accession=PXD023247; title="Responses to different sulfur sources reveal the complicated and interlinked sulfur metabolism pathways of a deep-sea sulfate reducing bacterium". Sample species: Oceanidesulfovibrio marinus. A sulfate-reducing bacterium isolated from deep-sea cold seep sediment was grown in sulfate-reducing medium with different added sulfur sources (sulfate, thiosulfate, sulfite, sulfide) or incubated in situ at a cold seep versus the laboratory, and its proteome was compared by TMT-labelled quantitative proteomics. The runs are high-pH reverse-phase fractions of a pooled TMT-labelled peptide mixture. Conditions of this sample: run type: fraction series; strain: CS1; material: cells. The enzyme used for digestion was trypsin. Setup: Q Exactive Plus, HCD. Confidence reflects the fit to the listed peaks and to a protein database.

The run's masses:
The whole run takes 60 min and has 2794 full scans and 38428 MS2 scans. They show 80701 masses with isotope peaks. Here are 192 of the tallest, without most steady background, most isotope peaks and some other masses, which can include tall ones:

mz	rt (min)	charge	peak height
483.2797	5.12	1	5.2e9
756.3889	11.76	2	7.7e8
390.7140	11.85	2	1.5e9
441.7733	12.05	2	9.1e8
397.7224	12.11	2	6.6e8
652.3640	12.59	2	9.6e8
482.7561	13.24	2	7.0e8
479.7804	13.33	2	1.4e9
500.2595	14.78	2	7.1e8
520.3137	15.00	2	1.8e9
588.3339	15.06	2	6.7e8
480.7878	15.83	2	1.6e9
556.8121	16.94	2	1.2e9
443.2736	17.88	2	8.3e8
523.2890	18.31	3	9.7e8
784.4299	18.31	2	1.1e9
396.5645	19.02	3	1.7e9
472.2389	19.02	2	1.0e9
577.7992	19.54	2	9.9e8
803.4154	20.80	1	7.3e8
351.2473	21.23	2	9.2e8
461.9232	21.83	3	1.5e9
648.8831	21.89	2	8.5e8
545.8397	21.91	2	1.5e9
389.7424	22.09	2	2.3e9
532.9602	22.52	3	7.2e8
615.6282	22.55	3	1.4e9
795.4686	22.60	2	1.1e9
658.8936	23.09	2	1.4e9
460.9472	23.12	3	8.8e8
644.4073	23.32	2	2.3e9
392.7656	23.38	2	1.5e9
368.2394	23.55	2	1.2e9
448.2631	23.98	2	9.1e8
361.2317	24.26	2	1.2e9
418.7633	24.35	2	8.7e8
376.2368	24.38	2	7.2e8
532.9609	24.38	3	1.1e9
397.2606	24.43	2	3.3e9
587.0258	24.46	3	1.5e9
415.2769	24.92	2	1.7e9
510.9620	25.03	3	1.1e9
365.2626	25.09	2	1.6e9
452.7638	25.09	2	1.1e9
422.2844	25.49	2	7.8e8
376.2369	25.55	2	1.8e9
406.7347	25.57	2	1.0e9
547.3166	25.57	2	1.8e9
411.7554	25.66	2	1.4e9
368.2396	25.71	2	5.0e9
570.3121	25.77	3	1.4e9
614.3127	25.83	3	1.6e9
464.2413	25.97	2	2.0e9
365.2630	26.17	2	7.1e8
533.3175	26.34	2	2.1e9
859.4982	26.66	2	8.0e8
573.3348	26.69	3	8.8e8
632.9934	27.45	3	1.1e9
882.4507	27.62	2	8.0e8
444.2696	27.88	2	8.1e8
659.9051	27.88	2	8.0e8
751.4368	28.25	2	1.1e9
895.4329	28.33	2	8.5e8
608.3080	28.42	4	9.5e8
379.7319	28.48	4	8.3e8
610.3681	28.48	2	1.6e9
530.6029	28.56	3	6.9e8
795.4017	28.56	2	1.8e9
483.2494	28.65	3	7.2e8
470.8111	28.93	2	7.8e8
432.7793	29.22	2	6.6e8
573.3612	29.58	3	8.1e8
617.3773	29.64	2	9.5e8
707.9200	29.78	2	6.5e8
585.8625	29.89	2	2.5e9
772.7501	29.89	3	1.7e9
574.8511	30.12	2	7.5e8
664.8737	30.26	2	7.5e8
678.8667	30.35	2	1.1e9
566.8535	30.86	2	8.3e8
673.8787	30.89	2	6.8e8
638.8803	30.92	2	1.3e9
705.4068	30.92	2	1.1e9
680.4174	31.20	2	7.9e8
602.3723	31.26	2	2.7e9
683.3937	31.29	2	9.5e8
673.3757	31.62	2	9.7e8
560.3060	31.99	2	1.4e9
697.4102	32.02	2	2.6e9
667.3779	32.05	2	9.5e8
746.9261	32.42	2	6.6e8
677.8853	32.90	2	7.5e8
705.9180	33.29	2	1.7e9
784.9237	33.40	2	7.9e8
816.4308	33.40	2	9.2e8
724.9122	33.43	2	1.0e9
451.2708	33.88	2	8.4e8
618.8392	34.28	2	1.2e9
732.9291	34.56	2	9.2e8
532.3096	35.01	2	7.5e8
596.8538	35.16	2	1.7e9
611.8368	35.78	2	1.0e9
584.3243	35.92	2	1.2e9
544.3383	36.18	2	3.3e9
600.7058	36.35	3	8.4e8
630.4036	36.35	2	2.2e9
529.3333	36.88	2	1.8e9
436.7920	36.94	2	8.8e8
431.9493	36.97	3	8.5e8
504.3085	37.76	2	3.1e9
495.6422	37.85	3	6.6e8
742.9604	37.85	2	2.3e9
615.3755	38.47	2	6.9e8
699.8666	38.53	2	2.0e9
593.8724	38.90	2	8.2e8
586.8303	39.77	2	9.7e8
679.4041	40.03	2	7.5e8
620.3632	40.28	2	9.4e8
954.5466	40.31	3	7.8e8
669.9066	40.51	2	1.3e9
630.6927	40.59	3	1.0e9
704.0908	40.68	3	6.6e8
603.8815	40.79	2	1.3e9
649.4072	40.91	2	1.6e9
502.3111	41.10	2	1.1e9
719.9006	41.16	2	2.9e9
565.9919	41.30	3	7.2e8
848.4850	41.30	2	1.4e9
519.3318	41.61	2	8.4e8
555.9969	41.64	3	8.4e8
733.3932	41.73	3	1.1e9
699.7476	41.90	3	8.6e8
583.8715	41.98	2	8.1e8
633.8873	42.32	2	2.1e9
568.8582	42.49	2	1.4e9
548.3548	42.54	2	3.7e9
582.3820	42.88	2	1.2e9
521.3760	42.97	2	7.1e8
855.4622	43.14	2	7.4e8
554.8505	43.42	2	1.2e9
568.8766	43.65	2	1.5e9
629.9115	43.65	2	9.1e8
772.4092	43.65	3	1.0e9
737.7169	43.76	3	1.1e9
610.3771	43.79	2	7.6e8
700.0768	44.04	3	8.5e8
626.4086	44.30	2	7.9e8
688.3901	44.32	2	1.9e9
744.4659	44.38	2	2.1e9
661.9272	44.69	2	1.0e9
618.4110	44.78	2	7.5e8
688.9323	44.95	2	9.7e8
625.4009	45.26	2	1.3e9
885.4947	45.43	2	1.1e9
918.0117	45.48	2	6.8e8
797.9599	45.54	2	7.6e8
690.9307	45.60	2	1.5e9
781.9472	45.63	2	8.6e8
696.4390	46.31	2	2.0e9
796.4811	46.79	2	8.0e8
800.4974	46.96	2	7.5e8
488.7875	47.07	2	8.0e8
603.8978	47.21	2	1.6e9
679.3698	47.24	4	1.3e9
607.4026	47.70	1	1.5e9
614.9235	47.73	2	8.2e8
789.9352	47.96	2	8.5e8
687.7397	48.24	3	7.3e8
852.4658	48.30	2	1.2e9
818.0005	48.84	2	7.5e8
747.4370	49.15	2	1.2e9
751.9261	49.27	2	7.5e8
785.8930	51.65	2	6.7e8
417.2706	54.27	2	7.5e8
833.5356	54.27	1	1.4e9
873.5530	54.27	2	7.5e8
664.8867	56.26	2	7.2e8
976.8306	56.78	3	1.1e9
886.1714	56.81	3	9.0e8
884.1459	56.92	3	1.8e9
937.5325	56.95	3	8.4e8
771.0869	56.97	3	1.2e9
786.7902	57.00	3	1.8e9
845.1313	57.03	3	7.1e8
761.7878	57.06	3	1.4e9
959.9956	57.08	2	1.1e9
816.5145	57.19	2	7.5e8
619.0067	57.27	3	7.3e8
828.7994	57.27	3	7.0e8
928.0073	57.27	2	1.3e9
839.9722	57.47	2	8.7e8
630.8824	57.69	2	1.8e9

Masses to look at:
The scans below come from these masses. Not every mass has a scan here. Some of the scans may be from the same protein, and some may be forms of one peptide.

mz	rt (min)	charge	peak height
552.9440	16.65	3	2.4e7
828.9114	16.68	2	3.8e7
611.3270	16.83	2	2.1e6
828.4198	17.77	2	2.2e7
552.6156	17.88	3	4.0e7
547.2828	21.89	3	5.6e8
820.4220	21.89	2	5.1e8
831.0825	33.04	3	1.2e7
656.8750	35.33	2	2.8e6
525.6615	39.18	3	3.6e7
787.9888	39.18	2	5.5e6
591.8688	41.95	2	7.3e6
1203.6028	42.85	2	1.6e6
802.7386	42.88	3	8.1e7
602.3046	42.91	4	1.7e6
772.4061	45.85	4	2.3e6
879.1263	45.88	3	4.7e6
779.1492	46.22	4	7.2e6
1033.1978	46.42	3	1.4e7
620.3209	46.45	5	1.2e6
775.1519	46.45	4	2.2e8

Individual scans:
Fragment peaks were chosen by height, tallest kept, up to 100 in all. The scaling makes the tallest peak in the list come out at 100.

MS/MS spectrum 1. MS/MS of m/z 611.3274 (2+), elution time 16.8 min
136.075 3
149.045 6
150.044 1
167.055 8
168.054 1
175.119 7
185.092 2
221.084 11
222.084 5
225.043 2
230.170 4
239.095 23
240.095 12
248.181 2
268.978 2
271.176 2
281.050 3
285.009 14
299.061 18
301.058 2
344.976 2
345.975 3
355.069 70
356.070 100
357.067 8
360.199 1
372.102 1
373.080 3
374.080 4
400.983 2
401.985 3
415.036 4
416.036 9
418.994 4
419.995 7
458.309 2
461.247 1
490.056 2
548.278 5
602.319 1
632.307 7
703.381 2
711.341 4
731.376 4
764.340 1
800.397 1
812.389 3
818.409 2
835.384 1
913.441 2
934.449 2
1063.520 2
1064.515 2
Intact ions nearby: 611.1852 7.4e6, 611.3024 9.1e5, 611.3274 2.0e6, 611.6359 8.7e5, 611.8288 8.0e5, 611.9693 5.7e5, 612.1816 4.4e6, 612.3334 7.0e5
What each peak is: 175.119 is y1, 458.309 is y4, 764.340 is b5, 835.384 is b6, 934.449 is b7, 271.176 is y2-NH3, 602.319 is precursor-H2O(2+), 230.170 is intact tag
Top hit: [+229.1629]-TGC[+57.0215]SEAVLR (confidence 85%)

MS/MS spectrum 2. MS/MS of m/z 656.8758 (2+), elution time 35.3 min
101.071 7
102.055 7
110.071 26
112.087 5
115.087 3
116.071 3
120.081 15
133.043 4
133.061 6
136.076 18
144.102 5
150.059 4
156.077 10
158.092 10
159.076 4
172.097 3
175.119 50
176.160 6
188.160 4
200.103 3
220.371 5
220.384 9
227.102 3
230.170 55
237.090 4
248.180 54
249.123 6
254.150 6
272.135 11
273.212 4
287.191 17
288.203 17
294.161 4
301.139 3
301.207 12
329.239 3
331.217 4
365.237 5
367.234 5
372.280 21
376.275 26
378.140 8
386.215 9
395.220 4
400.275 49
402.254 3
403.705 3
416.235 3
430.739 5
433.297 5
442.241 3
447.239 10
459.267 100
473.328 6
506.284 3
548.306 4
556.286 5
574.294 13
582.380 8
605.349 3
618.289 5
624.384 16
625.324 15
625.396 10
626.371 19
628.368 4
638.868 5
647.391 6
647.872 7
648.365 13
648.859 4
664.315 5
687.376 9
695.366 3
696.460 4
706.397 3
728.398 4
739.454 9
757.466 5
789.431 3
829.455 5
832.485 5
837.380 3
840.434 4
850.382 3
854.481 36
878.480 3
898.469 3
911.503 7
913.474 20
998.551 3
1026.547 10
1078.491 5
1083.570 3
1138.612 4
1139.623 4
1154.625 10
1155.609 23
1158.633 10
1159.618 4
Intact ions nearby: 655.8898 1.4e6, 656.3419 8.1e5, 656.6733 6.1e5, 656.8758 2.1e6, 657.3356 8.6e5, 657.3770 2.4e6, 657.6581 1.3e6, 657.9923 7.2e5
What each peak is: 175.119 is y1, 459.267 is y4, 574.294 is y5, 687.376 is y6, 913.474 is y8, 287.191 is b1, 400.275 is b2, 626.371 is b4, 739.454 is b5, 854.481 is b6, 911.503 is b7, 158.092 is y1-NH3, 272.135 is y2-NH3, 442.241 is y4-NH3, 556.286 is y5-H2O, 372.280 is a2, 647.872 is precursor-H2O(2+), 648.365 is precursor-NH3(2+), 227.102 is internal PE, 102.055 is immonium E, 112.087 is immonium R-NH3, 230.170 is intact tag
Top hit: [+229.1629]-GLPELDGLNR (confidence 99%)

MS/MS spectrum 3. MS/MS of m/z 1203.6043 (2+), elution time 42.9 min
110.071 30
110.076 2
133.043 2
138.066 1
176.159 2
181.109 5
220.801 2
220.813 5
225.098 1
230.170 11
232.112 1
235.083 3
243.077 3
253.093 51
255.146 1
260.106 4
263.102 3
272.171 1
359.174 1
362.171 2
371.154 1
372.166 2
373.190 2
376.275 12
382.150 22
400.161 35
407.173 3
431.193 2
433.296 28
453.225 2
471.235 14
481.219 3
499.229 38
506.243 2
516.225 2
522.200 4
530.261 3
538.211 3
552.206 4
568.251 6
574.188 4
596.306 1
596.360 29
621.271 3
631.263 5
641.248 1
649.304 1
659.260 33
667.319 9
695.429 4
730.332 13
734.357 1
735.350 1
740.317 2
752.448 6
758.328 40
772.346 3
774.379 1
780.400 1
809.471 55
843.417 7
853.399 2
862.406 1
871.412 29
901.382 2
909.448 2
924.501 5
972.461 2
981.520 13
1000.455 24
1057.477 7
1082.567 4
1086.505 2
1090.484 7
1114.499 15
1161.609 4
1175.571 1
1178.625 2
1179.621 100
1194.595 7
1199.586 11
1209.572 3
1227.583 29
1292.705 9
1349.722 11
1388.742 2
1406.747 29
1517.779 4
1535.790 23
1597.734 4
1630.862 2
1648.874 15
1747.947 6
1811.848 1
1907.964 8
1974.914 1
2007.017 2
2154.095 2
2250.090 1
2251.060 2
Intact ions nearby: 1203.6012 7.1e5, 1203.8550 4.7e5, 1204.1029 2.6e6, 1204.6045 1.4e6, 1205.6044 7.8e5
What each peak is: 376.275 is y1, 433.296 is y2, 596.360 is y3, 695.429 is y4, 752.448 is y5, 809.471 is y6, 924.501 is y7, 981.520 is y8, 1082.567 is y9, 1179.621 is y10, 1292.705 is y11, 1349.722 is y12, 1406.747 is y13, 1535.790 is y14, 1648.874 is y15, 1747.947 is y16, 1907.964 is y17, 2154.095 is y19, 253.093 is b2, 400.161 is b3, 499.229 is b4, 659.260 is b5, 758.328 is b6, 871.412 is b7, 1000.455 is b8, 1057.477 is b9, 1114.499 is b10, 1227.583 is b11, 1597.734 is b15, 1161.609 is y10-H2O, 1388.742 is y13-H2O, 1517.779 is y14-H2O, 1630.862 is y15-H2O, 235.083 is b2-H2O, 382.150 is b3-H2O, 481.219 is b4-H2O, 641.248 is b5-H2O, 740.317 is b6-H2O, 853.399 is b7-H2O, 1209.572 is b11-H2O, 225.098 is a2, 372.166 is a3, 471.235 is a4, 631.263 is a5, 730.332 is a6, 843.417 is a7, 972.461 is a8, 1086.505 is a10, 1199.586 is a11, 1194.595 is precursor-H2O(2+), 232.112 is internal VC[+57.0215]-CO, 260.106 is internal VC[+57.0215], 263.102 is internal DF, 359.174 is internal VC[+57.0215]V, 362.171 is internal DFV, 371.154 is internal PTGD, 373.190 is internal C[+57.0215]VI, 407.173 is internal FVC[+57.0215], 506.243 is internal FVC[+57.0215]V, 522.200 is internal DFVC[+57.0215], 110.071 is immonium H, 133.043 is immonium C(cam), 230.170 is intact tag
Top hit: HDFVC[+57.0215]VIEGGLPTGDGGVYGK[+229.1629] (confidence 99%)

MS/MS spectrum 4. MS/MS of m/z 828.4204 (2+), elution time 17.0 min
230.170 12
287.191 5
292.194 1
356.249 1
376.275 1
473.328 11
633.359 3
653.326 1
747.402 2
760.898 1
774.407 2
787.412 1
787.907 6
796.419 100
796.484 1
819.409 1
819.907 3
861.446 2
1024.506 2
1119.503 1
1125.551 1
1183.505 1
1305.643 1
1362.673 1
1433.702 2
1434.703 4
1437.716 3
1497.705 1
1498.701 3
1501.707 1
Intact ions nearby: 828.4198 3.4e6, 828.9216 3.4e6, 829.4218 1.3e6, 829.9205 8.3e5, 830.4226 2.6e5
What each peak is: 376.275 is y1, 473.328 is y2, 633.359 is y3, 747.402 is y4, 861.446 is y5, 1024.506 is y6, 1125.551 is y7, 287.191 is b1, 1183.505 is b8, 1305.643 is y9-CH4SO, 1119.503 is b8-CH4SO, 356.249 is a2, 796.419 is precursor-CH4SO(2+), 819.409 is precursor-H2O(2+), 819.907 is precursor-NH3(2+), 230.170 is intact tag
Top hit: [+229.1629]-GPM[+15.9949]TYNNC[+57.0215]PK[+229.1629] (confidence 99%)

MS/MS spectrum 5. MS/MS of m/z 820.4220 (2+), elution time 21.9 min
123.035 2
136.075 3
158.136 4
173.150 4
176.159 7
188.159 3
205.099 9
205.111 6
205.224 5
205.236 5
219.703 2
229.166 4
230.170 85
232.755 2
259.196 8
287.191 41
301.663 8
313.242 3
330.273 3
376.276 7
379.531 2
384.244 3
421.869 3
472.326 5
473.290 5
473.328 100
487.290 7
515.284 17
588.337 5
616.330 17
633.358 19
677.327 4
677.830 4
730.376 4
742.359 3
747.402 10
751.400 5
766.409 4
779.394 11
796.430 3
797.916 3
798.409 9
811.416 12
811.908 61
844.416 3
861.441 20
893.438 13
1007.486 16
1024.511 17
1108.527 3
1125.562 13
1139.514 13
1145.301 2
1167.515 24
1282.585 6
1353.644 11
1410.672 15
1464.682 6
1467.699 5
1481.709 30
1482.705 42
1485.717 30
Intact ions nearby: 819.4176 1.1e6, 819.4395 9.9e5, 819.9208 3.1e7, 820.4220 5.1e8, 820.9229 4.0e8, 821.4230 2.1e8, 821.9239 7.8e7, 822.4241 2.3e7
Compared with scan 4, the neutral mass is about 16.00 Da lighter. Shared peaks include that scan's b1, y1, y2, y3, y4, y5, y6 and y7. Moved by the same mass: that scan's b8 to 1167.515.
What each peak is: 376.276 is y1, 473.328 is y2, 633.358 is y3, 747.402 is y4, 861.441 is y5, 1024.511 is y6, 1125.562 is y7, 1353.644 is y9, 677.327 is y9(2+), 287.191 is b1, 384.244 is b2, 515.284 is b3, 616.330 is b4, 779.394 is b5, 893.438 is b6, 1007.486 is b7, 1167.515 is b8, 730.376 is y4-NH3, 844.416 is y5-NH3, 1108.527 is y7-NH3, 259.196 is a1, 487.290 is a3, 588.337 is a4, 751.400 is a5, 1139.514 is a8, 811.416 is precursor-H2O(2+), 811.908 is precursor-NH3(2+), 136.075 is immonium Y, 230.170 is intact tag, 677.830 is y9(2+)+i
Top hit: [+229.1629]-GPMTYNNC[+57.0215]PK[+229.1629] (confidence 99%)

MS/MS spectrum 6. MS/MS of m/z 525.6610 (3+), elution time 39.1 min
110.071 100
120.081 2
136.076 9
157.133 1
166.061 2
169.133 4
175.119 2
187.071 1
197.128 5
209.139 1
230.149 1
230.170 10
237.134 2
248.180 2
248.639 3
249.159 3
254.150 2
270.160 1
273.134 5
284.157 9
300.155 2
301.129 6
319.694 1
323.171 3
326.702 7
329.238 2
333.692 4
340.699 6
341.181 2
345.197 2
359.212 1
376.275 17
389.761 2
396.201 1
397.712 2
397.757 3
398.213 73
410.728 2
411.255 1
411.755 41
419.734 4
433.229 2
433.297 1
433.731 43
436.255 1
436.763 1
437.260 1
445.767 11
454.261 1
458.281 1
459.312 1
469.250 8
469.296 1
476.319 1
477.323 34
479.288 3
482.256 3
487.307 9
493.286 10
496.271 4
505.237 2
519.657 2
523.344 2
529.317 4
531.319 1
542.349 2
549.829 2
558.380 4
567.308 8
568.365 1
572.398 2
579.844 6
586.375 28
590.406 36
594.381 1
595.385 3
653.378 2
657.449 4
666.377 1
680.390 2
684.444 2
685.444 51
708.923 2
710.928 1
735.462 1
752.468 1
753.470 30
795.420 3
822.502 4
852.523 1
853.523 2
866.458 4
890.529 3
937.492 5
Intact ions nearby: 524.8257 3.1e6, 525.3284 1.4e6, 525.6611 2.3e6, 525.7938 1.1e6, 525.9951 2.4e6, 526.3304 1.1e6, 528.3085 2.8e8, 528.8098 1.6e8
What each peak is: 376.275 is y1, 477.323 is y2, 590.406 is y3, 753.470 is y4, 890.529 is y5, 445.767 is y5(2+), 329.238 is b1, 487.307 is b3, 586.375 is b4, 685.444 is b5, 822.502 is b6, 411.755 is b6(2+), 493.286 is b7(2+), 549.829 is b8(2+), 572.398 is y3-H2O, 735.462 is y4-H2O, 436.763 is y5-H2O(2+), 469.296 is b3-H2O, 568.365 is b4-H2O, 459.312 is a3, 558.380 is a4, 657.449 is a5, 519.657 is precursor-H2O(3+), 209.139 is internal VH-CO, 237.134 is internal VH, 273.134 is internal HY-CO, 301.129 is internal HY, 110.071 is immonium H, 136.076 is immonium Y, 230.170 is intact tag
Top hit: [+229.1629]-VGTVVHYLTK[+229.1629] (confidence 99%)

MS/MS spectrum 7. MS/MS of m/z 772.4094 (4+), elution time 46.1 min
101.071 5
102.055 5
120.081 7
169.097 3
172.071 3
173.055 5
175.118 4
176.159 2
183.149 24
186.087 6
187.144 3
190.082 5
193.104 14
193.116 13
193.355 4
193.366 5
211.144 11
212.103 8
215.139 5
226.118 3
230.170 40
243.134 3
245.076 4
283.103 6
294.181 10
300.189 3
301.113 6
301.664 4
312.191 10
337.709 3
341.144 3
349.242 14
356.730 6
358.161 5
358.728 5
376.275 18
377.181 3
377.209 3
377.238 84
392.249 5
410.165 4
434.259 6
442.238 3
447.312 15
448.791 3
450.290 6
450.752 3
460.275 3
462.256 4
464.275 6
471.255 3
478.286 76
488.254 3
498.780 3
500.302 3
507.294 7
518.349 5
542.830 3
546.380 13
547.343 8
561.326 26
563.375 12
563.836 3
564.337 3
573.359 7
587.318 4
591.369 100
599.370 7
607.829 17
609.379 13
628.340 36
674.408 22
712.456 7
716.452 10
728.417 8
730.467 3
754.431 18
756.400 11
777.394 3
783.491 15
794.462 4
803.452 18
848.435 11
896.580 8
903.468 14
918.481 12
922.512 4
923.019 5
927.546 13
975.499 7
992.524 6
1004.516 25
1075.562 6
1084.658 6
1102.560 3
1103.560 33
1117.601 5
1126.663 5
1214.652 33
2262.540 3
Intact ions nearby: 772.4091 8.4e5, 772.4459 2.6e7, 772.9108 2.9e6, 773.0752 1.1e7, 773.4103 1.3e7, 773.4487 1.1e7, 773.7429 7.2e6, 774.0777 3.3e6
What each peak is: 376.275 is y1, 447.312 is y2, 518.349 is y3, 716.452 is y5, 358.728 is y5(2+), 927.546 is y7, 464.275 is y7(2+), 500.302 is b3, 599.370 is b4, 712.456 is b5, 783.491 is b6, 896.580 is b7, 101.071 is immonium Q, 120.081 is immonium F, 230.170 is intact tag
Top hit: [+229.1629]-AQAVIAIGNC[+57.0215]AC[+57.0215]FGGVQAAAPNPTAAK[+229.1629] (confidence 90%)
Probably co-isolated: [+229.1629]-TMVLEDGQPITFQPEGGIR (3+, m/z 773.07): 175.118 is y1, 462.256 is b2, 561.326 is b3, 628.340 is y6, 674.408 is b4, 756.400 is y7, 803.452 is b5, 903.468 is y8, 918.481 is b6, 975.499 is b7, 1004.516 is y9, 1103.560 is b8, 1117.601 is y10, 1214.652 is y11

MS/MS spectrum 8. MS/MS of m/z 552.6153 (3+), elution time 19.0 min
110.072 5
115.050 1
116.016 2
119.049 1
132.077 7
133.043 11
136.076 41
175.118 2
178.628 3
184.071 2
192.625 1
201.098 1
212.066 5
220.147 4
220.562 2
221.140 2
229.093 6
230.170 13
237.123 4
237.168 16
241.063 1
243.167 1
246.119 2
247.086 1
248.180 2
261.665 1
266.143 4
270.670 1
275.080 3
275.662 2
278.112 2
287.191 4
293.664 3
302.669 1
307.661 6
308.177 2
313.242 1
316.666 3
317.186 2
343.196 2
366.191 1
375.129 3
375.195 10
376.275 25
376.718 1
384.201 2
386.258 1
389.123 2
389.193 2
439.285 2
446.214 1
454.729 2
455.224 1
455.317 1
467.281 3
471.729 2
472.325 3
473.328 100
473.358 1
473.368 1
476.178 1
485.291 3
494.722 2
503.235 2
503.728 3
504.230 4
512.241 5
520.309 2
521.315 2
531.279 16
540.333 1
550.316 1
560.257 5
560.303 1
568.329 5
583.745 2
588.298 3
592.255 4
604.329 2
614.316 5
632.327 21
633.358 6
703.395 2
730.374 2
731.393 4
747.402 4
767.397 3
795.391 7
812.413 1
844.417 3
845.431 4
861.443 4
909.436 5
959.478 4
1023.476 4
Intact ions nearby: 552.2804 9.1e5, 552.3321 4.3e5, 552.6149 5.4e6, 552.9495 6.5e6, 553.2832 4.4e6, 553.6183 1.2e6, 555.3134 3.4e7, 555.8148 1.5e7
Same neutral mass as scan 4, at another charge, but 2 min later. Shared peaks include that scan's b1, y1, y2, y3, y4 and y5.
What each peak is: 376.275 is y1, 473.328 is y2, 237.168 is y2(2+), 633.358 is y3, 317.186 is y3(2+), 747.402 is y4, 861.443 is y5, 287.191 is b1, 531.279 is b3, 632.327 is b4, 795.391 is b5, 909.436 is b6, 1023.476 is b7, 455.317 is y2-H2O, 730.374 is y4-NH3, 844.417 is y5-NH3, 467.281 is b3-CH4SO, 568.329 is b4-CH4SO, 614.316 is b4-H2O, 731.393 is b5-CH4SO, 845.431 is b6-CH4SO, 959.478 is b7-CH4SO, 604.329 is a4, 767.397 is a5, 201.098 is internal NN-CO, 229.093 is internal NN, 247.086 is internal NC[+57.0215]-CO, 275.080 is internal NC[+57.0215], 278.112 is internal YN, 389.123 is internal NNC[+57.0215], 133.043 is immonium C(cam), 136.076 is immonium Y, 230.170 is intact tag
Top hit: [+229.1629]-GPM[+15.9949]TYNNC[+57.0215]PK[+229.1629] (confidence 99%)

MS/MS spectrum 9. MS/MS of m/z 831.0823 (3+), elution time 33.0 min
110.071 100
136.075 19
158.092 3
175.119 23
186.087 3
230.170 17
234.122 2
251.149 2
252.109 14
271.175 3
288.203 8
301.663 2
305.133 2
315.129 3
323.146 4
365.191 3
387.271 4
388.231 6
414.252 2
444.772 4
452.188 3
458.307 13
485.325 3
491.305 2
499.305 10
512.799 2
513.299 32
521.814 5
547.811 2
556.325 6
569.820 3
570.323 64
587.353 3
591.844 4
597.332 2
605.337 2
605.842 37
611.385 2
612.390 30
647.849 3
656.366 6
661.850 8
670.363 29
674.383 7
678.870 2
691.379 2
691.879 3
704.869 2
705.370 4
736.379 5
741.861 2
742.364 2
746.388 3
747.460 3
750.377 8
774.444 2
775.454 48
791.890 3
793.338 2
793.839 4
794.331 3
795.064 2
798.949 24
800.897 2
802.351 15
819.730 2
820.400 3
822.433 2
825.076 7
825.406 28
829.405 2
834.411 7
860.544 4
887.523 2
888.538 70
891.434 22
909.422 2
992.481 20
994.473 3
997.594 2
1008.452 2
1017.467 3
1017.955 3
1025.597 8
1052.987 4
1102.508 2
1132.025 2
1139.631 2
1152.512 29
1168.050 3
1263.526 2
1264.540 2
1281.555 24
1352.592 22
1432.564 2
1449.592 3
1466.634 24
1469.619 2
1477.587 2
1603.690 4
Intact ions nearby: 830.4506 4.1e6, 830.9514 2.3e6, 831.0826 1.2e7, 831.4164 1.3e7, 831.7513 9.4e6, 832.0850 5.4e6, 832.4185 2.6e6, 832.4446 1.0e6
What each peak is: 175.119 is y1, 288.203 is y2, 387.271 is y3, 458.307 is y4, 587.353 is y5, 674.383 is y6, 834.411 is y7, 891.434 is y8, 992.481 is y9, 1152.512 is y10, 1281.555 is y11, 1352.592 is y12, 1466.634 is y13, 1603.690 is y14, 802.351 is y14(2+), 414.252 is b2, 612.390 is b4, 775.454 is b5, 888.538 is b6, 1025.597 is b7, 513.299 is b7(2+), 1139.631 is b8, 570.323 is b8(2+), 605.842 is b9(2+), 670.363 is b10(2+), 750.377 is b11(2+), 800.897 is b12(2+), 829.405 is b13(2+), 909.422 is b14(2+), 1017.467 is b16(2+), 1052.987 is b17(2+), 1102.508 is b18(2+), 158.092 is y1-NH3, 271.175 is y2-NH3, 656.366 is y6-H2O, 793.338 is y14-H2O(2+), 793.839 is y14-NH3(2+), 597.332 is b9-NH3(2+), 661.850 is b10-NH3(2+), 741.861 is b11-NH3(2+), 791.890 is b12-H2O(2+), 820.400 is b13-H2O(2+), 1008.452 is b16-H2O(2+), 485.325 is a3, 747.460 is a5, 860.544 is a6, 825.076 is precursor-H2O(3+), 825.406 is precursor-NH3(3+), 186.087 is internal NA, 251.149 is internal LH, 252.109 is internal HN, 315.129 is internal NAE, 323.146 is internal HNA, 365.191 is internal LHN, 452.188 is internal HNAE, 110.071 is immonium H, 136.075 is immonium Y, 230.170 is intact tag, 742.364 is b11-NH3(2+)+i
Top hit: [+229.1629]-PSVVYLHNAEC[+57.0215]TGC[+57.0215]SEAVLR (confidence 99%)

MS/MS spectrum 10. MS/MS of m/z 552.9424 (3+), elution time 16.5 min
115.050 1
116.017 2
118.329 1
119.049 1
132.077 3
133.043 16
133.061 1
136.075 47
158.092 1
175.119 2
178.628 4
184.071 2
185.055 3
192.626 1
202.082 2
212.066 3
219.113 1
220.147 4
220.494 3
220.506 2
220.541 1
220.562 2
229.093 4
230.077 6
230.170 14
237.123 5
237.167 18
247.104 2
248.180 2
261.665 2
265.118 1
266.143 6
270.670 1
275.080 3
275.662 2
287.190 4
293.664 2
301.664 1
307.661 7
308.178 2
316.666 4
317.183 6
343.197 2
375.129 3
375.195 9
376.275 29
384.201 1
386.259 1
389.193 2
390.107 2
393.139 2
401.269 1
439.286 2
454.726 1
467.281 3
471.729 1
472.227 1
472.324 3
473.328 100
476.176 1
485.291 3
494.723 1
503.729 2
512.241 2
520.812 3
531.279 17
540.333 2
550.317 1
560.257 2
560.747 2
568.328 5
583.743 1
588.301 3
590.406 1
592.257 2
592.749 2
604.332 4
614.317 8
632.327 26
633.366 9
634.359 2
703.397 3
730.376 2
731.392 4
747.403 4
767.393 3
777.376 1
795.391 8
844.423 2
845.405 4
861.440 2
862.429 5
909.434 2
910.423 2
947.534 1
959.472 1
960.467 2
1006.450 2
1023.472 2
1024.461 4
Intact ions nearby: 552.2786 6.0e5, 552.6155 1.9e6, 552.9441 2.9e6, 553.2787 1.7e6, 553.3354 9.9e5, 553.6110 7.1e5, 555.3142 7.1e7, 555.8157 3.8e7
Relative to scan 4, the neutral mass is about 0.98 Da heavier. The peaks in common include that scan's b1, y1, y2 and y4. Shifted by that mass: scan 4's y5 to 862.429.
What each peak is: 376.275 is y1, 473.328 is y2, 237.167 is y2(2+), 317.183 is y3(2+), 747.403 is y4, 862.429 is y5, 287.190 is b1, 531.279 is b3, 632.327 is b4, 795.391 is b5, 910.423 is b6, 1024.461 is b7, 730.376 is y4-NH3, 845.405 is y5-NH3, 467.281 is b3-CH4SO, 568.328 is b4-CH4SO, 614.317 is b4-H2O, 731.392 is b5-CH4SO, 777.376 is b5-H2O, 960.467 is b7-CH4SO, 1006.450 is b7-H2O, 604.332 is a4, 767.393 is a5, 202.082 is internal N[+0.9840]N-CO, 230.077 is internal N[+0.9840]N, 237.123 is internal TY-CO, 265.118 is internal TY, 275.080 is internal NC[+57.0215], 390.107 is internal N[+0.9840]NC[+57.0215], 393.139 is internal YN[+0.9840]N, 133.043 is immonium C(cam), 136.075 is immonium Y, 230.170 is intact tag
Top hit: [+229.1629]-GPM[+15.9949]TYN[+0.9840]NC[+57.0215]PK[+229.1629] (confidence 95%)

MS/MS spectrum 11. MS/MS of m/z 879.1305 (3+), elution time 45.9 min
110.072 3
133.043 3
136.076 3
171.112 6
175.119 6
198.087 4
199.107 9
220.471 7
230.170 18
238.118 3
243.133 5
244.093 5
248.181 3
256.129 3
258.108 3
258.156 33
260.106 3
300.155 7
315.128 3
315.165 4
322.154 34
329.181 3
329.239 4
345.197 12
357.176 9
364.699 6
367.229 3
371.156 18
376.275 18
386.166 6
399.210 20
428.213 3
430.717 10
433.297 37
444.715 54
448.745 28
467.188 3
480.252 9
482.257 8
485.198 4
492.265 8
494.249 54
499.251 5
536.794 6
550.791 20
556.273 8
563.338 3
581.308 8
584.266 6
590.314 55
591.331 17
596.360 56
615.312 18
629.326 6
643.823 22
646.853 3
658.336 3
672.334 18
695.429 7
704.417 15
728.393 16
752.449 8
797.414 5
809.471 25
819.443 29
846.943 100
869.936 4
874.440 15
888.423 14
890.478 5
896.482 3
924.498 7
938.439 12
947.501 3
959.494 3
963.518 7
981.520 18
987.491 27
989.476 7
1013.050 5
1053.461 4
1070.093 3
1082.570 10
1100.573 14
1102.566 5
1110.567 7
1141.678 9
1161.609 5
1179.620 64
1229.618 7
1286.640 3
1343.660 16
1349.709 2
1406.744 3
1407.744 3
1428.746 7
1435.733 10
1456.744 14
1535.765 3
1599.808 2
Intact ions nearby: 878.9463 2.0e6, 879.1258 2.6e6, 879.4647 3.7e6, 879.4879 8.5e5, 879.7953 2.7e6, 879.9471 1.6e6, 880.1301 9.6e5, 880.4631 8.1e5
Against scan 3, this peptide measures about 229.18 Da heavier. Shared peaks include that scan's y4, y5, y6, y7, y8, y9, y10 and y13. Shifted by that mass: that scan's b2 to 482.257, b3 to 629.326, b4 to 728.393, b5 to 888.423, b6 to 987.491.
What each peak is: 376.275 is y1, 433.297 is y2, 596.360 is y3, 695.429 is y4, 752.449 is y5, 809.471 is y6, 924.498 is y7, 981.520 is y8, 1082.570 is y9, 1179.620 is y10, 590.314 is y10(2+), 646.853 is y11(2+), 1406.744 is y13, 367.229 is b1, 482.257 is b2, 629.326 is b3, 315.165 is b3(2+), 728.393 is b4, 364.699 is b4(2+), 888.423 is b5, 444.715 is b5(2+), 987.491 is b6, 494.249 is b6(2+), 1100.573 is b7, 550.791 is b7(2+), 1229.618 is b8, 615.312 is b8(2+), 1286.640 is b9, 643.823 is b9(2+), 1343.660 is b10, 672.334 is b10(2+), 1456.744 is b11, 963.518 is y8-H2O, 1161.609 is y10-H2O, 581.308 is y10-H2O(2+), 959.494 is a6, 1428.746 is a11, 171.112 is internal GL, 199.107 is internal PT, 238.118 is internal PTG-H2O, 243.133 is internal IE, 244.093 is internal EGG, 256.129 is internal PTG, 260.106 is internal VC[+57.0215], 300.155 is internal IEG, 357.176 is internal IEGG, 371.156 is internal PTGD, 485.198 is internal PTGDGG, 110.072 is immonium H, 133.043 is immonium C(cam), 136.076 is immonium Y, 230.170 is intact tag, 1407.744 is y13+i
Top hit: [+229.1629]-HDFVC[+57.0215]VIEGGLPTGDGGVYGK[+229.1629] (confidence 90%)

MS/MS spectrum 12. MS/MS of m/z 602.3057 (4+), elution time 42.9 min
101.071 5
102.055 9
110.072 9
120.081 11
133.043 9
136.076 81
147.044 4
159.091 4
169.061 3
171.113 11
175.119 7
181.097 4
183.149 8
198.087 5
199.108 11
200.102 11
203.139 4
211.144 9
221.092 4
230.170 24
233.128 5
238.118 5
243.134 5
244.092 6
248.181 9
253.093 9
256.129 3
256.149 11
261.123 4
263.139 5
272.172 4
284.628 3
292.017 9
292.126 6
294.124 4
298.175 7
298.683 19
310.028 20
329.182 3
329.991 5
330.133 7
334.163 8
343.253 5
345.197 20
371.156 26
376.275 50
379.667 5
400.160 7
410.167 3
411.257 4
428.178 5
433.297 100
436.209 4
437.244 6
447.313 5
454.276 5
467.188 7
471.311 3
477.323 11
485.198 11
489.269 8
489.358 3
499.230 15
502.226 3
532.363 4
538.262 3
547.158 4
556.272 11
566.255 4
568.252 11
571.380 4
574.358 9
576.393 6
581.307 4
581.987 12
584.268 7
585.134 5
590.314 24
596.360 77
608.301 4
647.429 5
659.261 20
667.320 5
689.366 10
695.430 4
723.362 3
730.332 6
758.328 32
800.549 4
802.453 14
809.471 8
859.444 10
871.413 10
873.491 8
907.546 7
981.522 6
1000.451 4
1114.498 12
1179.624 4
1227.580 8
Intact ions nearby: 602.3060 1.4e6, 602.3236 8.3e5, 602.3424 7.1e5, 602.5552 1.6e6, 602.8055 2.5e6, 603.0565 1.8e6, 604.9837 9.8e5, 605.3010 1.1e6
The same neutral mass as scan 3, at another charge and at about the same time. The peaks in common include scan 3's b11, y1, y2, y3, y4, y6, y8 and y10.
What each peak is: 376.275 is y1, 433.297 is y2, 596.360 is y3, 298.683 is y3(2+), 695.430 is y4, 809.471 is y6, 981.522 is y8, 1179.624 is y10, 590.314 is y10(2+), 253.093 is b2, 400.160 is b3, 499.230 is b4, 659.261 is b5, 330.133 is b5(2+), 758.328 is b6, 379.667 is b6(2+), 871.413 is b7, 436.209 is b7(2+), 1000.451 is b8, 1114.498 is b10, 1227.580 is b11, 581.307 is y10-H2O(2+), 730.332 is a6, 171.113 is internal GL, 181.097 is internal PT-H2O, 183.149 is internal LP-CO, 199.108 is internal PT, 211.144 is internal LP, 221.092 is internal YG, 238.118 is internal PTG-H2O, 243.134 is internal IE, 244.092 is internal EGG, 256.129 is internal PTG, 263.139 is internal VY, 371.156 is internal PTGD, 428.178 is internal PTGDG, 485.198 is internal PTGDGG, 102.055 is immonium E, 110.072 is immonium H, 120.081 is immonium F, 133.043 is immonium C(cam), 136.076 is immonium Y, 230.170 is intact tag
Top hit: HDFVC[+57.0215]VIEGGLPTGDGGVYGK[+229.1629] (confidence 99%)

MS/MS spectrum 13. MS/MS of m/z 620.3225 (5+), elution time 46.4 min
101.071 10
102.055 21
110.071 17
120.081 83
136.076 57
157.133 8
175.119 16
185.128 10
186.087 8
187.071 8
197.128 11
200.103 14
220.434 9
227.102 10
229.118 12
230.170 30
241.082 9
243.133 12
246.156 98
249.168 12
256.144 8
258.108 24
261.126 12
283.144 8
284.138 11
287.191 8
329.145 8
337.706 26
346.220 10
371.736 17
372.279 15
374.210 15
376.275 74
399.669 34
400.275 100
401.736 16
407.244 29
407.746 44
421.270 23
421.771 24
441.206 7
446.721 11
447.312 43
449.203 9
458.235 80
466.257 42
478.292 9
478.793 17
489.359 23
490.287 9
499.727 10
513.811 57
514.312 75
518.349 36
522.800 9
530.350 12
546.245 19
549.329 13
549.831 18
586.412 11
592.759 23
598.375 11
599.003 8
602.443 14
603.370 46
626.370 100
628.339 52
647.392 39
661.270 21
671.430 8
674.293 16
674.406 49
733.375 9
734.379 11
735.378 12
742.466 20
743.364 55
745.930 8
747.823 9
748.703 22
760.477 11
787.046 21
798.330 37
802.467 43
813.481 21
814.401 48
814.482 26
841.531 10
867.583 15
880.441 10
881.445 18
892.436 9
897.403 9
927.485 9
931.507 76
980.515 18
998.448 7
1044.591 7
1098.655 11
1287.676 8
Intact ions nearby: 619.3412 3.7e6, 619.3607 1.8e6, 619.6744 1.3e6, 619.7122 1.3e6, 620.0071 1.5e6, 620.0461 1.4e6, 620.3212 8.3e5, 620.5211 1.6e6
Compared with scan 2, this peptide measures about 1784.84 Da heavier. Recurring here: scan 2's b1, b2, b4 and y1.
What each peak is: 175.119 is y1, 546.245 is y4, 661.270 is y5, 798.330 is y6, 399.669 is y6(2+), 897.403 is y7, 449.203 is y7(2+), 998.448 is y8, 499.727 is y8(2+), 592.759 is y10(2+), 674.293 is y11(2+), 747.823 is y12(2+), 748.703 is y19(3+), 787.046 is y20(3+), 287.191 is b1, 400.275 is b2, 626.370 is b4, 745.930 is b12(2+), 802.467 is b13(2+), 372.279 is a2, 598.375 is a4, 102.055 is immonium E, 110.071 is immonium H, 120.081 is immonium F, 136.076 is immonium Y, 230.170 is intact tag
Top hit: [+229.1629]-GLPELDGLNRPVLFYGETVHDNC[+57.0215]PR (confidence 99%)

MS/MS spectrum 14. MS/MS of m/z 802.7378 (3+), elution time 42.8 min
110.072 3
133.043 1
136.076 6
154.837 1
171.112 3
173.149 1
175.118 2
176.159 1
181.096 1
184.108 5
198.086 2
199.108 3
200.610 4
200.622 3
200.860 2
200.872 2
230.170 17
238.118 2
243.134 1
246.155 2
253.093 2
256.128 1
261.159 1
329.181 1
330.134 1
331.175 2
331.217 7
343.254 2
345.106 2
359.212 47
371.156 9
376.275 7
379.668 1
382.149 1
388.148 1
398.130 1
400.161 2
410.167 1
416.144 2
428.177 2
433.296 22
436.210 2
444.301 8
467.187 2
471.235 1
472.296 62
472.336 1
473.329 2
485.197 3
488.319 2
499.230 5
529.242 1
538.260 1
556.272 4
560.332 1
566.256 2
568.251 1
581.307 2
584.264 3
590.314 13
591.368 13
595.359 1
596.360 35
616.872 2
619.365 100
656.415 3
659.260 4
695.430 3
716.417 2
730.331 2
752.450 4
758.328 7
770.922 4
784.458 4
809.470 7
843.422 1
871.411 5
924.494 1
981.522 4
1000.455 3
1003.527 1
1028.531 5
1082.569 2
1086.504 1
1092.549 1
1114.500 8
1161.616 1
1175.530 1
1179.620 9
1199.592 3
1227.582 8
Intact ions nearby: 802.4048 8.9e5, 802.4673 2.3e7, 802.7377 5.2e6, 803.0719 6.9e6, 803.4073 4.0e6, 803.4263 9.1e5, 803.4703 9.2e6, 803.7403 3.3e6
The same neutral mass as scan 12, in a different charge state and at about the same time. Recurring here: scan 12's y1, y2, y3, y4, y6, y8, y10 and y10(2+).
What each peak is: 376.275 is y1, 433.296 is y2, 596.360 is y3, 695.430 is y4, 752.450 is y5, 809.470 is y6, 924.494 is y7, 981.522 is y8, 1082.569 is y9, 1179.620 is y10, 590.314 is y10(2+), 253.093 is b2, 400.161 is b3, 499.230 is b4, 659.260 is b5, 330.134 is b5(2+), 758.328 is b6, 379.668 is b6(2+), 871.411 is b7, 436.210 is b7(2+), 1000.455 is b8, 529.242 is b9(2+), 1114.500 is b10, 1227.582 is b11, 1161.616 is y10-H2O, 581.307 is y10-H2O(2+), 382.149 is b3-H2O, 471.235 is a4, 730.331 is a6, 843.422 is a7, 1086.504 is a10, 1199.592 is a11, 238.118 is internal PTG-H2O, 256.128 is internal PTG, 371.156 is internal PTGD, 428.177 is internal PTGDG, 485.197 is internal PTGDGG, 110.072 is immonium H, 133.043 is immonium C(cam), 136.076 is immonium Y, 230.170 is intact tag
Top hit: HDFVC[+57.0215]VIEGGLPTGDGGVYGK[+229.1629] (confidence 99%)

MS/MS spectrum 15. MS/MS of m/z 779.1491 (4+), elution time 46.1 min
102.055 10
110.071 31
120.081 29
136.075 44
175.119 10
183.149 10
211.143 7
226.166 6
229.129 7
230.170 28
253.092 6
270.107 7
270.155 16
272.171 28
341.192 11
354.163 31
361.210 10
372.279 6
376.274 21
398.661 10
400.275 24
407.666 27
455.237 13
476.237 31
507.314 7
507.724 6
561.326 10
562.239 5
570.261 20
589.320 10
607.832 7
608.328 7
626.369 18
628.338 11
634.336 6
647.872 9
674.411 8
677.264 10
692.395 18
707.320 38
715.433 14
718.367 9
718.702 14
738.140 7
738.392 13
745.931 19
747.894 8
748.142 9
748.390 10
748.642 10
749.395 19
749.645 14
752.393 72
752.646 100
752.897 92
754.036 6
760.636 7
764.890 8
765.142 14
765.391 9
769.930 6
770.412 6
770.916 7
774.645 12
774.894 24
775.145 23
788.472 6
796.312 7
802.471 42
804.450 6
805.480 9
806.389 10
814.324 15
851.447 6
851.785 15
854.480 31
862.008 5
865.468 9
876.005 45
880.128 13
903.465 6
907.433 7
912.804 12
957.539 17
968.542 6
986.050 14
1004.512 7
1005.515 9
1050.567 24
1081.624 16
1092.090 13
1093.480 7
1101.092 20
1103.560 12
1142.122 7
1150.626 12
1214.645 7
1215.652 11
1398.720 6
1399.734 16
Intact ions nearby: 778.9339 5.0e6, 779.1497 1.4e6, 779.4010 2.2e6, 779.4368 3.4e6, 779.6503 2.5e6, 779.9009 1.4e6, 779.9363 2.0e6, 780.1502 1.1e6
Compared with scan 13, this peptide measures about 15.99 Da heavier. Recurring here: scan 13's b2, b4, b12(2+), b13(2+) and y1. Shifted by that mass, divided by the ion's charge: scan 13's y4 to 562.239, y5 to 677.264, y6 to 814.324, y6(2+) to 407.666, y8(2+) to 507.724.
What each peak is: 175.119 is y1, 562.239 is y4, 677.264 is y5, 814.324 is y6, 407.666 is y6(2+), 507.724 is y8(2+), 754.036 is y19(3+), 400.275 is b2, 626.369 is b4, 854.480 is b6, 647.872 is b10(2+), 745.931 is b12(2+), 802.471 is b13(2+), 876.005 is b14(2+), 957.539 is b15(2+), 986.050 is b16(2+), 1050.567 is b17(2+), 1101.092 is b18(2+), 1150.626 is b19(2+), 851.447 is b21(3+), 270.155 is y2-H2O, 136.075 is y2-NH3(2+), 796.312 is y6-H2O, 398.661 is y6-H2O(2+), 1092.090 is b18-H2O(2+), 1142.122 is b19-NH3(2+), 372.279 is a2, 774.645 is precursor-H2O(4+), 774.894 is precursor-NH3(4+), 102.055 is immonium E, 110.071 is immonium H, 120.081 is immonium F, 230.170 is intact tag, 775.145 is precursor-NH3(4+)+i, 851.785 is b21(3+)+i
Top hit: [+229.1629]-GLPELDGLNRPVLFYGETVHDNC[+57.0215]P[+15.9949]R (confidence 60%)

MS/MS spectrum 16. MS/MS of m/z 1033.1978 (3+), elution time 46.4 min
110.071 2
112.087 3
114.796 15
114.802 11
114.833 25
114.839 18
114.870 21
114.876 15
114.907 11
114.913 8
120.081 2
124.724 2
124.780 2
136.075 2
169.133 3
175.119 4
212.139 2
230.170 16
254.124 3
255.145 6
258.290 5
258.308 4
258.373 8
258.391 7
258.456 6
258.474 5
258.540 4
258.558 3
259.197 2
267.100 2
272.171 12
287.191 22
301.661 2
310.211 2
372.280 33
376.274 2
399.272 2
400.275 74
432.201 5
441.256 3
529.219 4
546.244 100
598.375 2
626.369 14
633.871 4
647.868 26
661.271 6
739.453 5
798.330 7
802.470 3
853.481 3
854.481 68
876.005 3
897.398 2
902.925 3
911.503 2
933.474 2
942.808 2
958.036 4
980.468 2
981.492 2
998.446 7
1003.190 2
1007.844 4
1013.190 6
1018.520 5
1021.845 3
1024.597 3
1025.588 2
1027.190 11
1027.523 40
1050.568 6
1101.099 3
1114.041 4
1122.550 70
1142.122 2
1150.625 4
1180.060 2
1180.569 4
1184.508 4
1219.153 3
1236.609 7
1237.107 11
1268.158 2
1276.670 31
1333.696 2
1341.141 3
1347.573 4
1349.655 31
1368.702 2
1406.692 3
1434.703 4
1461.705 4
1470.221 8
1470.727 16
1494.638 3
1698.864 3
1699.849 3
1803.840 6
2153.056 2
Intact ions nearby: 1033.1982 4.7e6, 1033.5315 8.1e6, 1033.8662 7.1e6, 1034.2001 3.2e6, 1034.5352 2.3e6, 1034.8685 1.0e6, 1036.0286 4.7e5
Same neutral mass as scan 13, at another charge and at about the same time. Shared peaks include that scan's b4, b13(2+), y1, y4, y5, y6, y7 and y8.
What each peak is: 175.119 is y1, 272.171 is y2, 432.201 is y3, 546.244 is y4, 661.271 is y5, 798.330 is y6, 897.398 is y7, 998.446 is y8, 1184.508 is y10, 1347.573 is y11, 1494.638 is y12, 1803.840 is y15, 980.468 is y16(2+), 1122.550 is y19(2+), 1180.060 is y20(2+), 1236.609 is y21(2+), 1349.655 is y23(2+), 287.191 is b1, 400.275 is b2, 626.369 is b4, 739.453 is b5, 854.481 is b6, 911.503 is b7, 647.868 is b10(2+), 802.470 is b13(2+), 876.005 is b14(2+), 1050.568 is b17(2+), 1101.099 is b18(2+), 1150.625 is b19(2+), 1219.153 is b20(2+), 1276.670 is b21(2+), 1333.696 is b22(2+), 255.145 is y2-NH3, 529.219 is y4-NH3, 1114.041 is y19-NH3(2+), 1341.141 is y23-NH3(2+), 1142.122 is b19-NH3(2+), 1268.158 is b21-NH3(2+), 259.197 is a1, 372.280 is a2, 598.375 is a4, 1027.190 is precursor-H2O(3+), 1027.523 is precursor-NH3(3+), 310.211 is internal PVL, 441.256 is internal GLNR, 110.071 is immonium H, 112.087 is immonium R-NH3, 120.081 is immonium F, 136.075 is immonium Y, 230.170 is intact tag, 1180.569 is y20(2+)+i, 1237.107 is y21(2+)+i
Top hit: [+229.1629]-GLPELDGLNRPVLFYGETVHDNC[+57.0215]PR (confidence 99%)

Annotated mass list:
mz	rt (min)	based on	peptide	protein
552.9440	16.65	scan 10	[+229.1629]-GPM[+15.9949]TYN[+0.9840]NC[+57.0215]PK[+229.1629]	cytochrome-c3 hydrogenase (A0A6P1ZIM3)
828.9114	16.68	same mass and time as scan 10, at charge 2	[+229.1629]-GPM[+15.9949]TYN[+0.9840]NC[+57.0215]PK[+229.1629]	cytochrome-c3 hydrogenase (A0A6P1ZIM3)
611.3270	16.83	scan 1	[+229.1629]-TGC[+57.0215]SEAVLR	cytochrome-c3 hydrogenase (A0A6P1ZIM3)
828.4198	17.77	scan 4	[+229.1629]-GPM[+15.9949]TYNNC[+57.0215]PK[+229.1629]	cytochrome-c3 hydrogenase (A0A6P1ZIM3)
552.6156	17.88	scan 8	[+229.1629]-GPM[+15.9949]TYNNC[+57.0215]PK[+229.1629]	cytochrome-c3 hydrogenase (A0A6P1ZIM3)
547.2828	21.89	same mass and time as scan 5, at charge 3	[+229.1629]-GPMTYNNC[+57.0215]PK[+229.1629]	cytochrome-c3 hydrogenase (A0A6P1ZIM3)
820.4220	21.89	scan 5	[+229.1629]-GPMTYNNC[+57.0215]PK[+229.1629]	cytochrome-c3 hydrogenase (A0A6P1ZIM3)
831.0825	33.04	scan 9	[+229.1629]-PSVVYLHNAEC[+57.0215]TGC[+57.0215]SEAVLR	cytochrome-c3 hydrogenase (A0A6P1ZIM3)
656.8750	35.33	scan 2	[+229.1629]-GLPELDGLNR	cytochrome-c3 hydrogenase (A0A6P1ZIM3)
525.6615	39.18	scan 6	[+229.1629]-VGTVVHYLTK[+229.1629]	cytochrome-c3 hydrogenase (A0A6P1ZIM3)
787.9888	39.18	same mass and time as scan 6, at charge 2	[+229.1629]-VGTVVHYLTK[+229.1629]	cytochrome-c3 hydrogenase (A0A6P1ZIM3)
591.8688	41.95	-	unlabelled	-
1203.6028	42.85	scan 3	HDFVC[+57.0215]VIEGGLPTGDGGVYGK[+229.1629]	cytochrome-c3 hydrogenase (A0A6P1ZIM3)
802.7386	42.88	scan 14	HDFVC[+57.0215]VIEGGLPTGDGGVYGK[+229.1629]	cytochrome-c3 hydrogenase (A0A6P1ZIM3)
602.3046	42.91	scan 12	HDFVC[+57.0215]VIEGGLPTGDGGVYGK[+229.1629]	cytochrome-c3 hydrogenase (A0A6P1ZIM3)
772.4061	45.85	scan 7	[+229.1629]-AQAVIAIGNC[+57.0215]AC[+57.0215]FGGVQAAAPNPTAAK[+229.1629]	cytochrome-c3 hydrogenase (A0A6P1ZIM3)
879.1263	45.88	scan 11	[+229.1629]-HDFVC[+57.0215]VIEGGLPTGDGGVYGK[+229.1629]	cytochrome-c3 hydrogenase (A0A6P1ZIM3)
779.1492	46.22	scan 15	[+229.1629]-GLPELDGLNRPVLFYGETVHDNC[+57.0215]P[+15.9949]R (uncertain)	cytochrome-c3 hydrogenase (A0A6P1ZIM3), if the peptide is right
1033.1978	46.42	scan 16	[+229.1629]-GLPELDGLNRPVLFYGETVHDNC[+57.0215]PR	cytochrome-c3 hydrogenase (A0A6P1ZIM3)
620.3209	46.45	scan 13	[+229.1629]-GLPELDGLNRPVLFYGETVHDNC[+57.0215]PR	cytochrome-c3 hydrogenase (A0A6P1ZIM3)
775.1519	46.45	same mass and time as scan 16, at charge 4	[+229.1629]-GLPELDGLNRPVLFYGETVHDNC[+57.0215]PR	cytochrome-c3 hydrogenase (A0A6P1ZIM3)

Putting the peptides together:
- Scans 1, 2, 3, 4, 5, 6, 7, 8, 9, 10, 11, 12, 13, 14 and 16: 8 peptides of cytochrome-c3 hydrogenase (DQK91_07030, A0A6P1ZIM3). These scans cover residues 57-76, 116-136, 153-179, 206-240 and 271-280 of its 314 residues. Scan 15 may belong here too.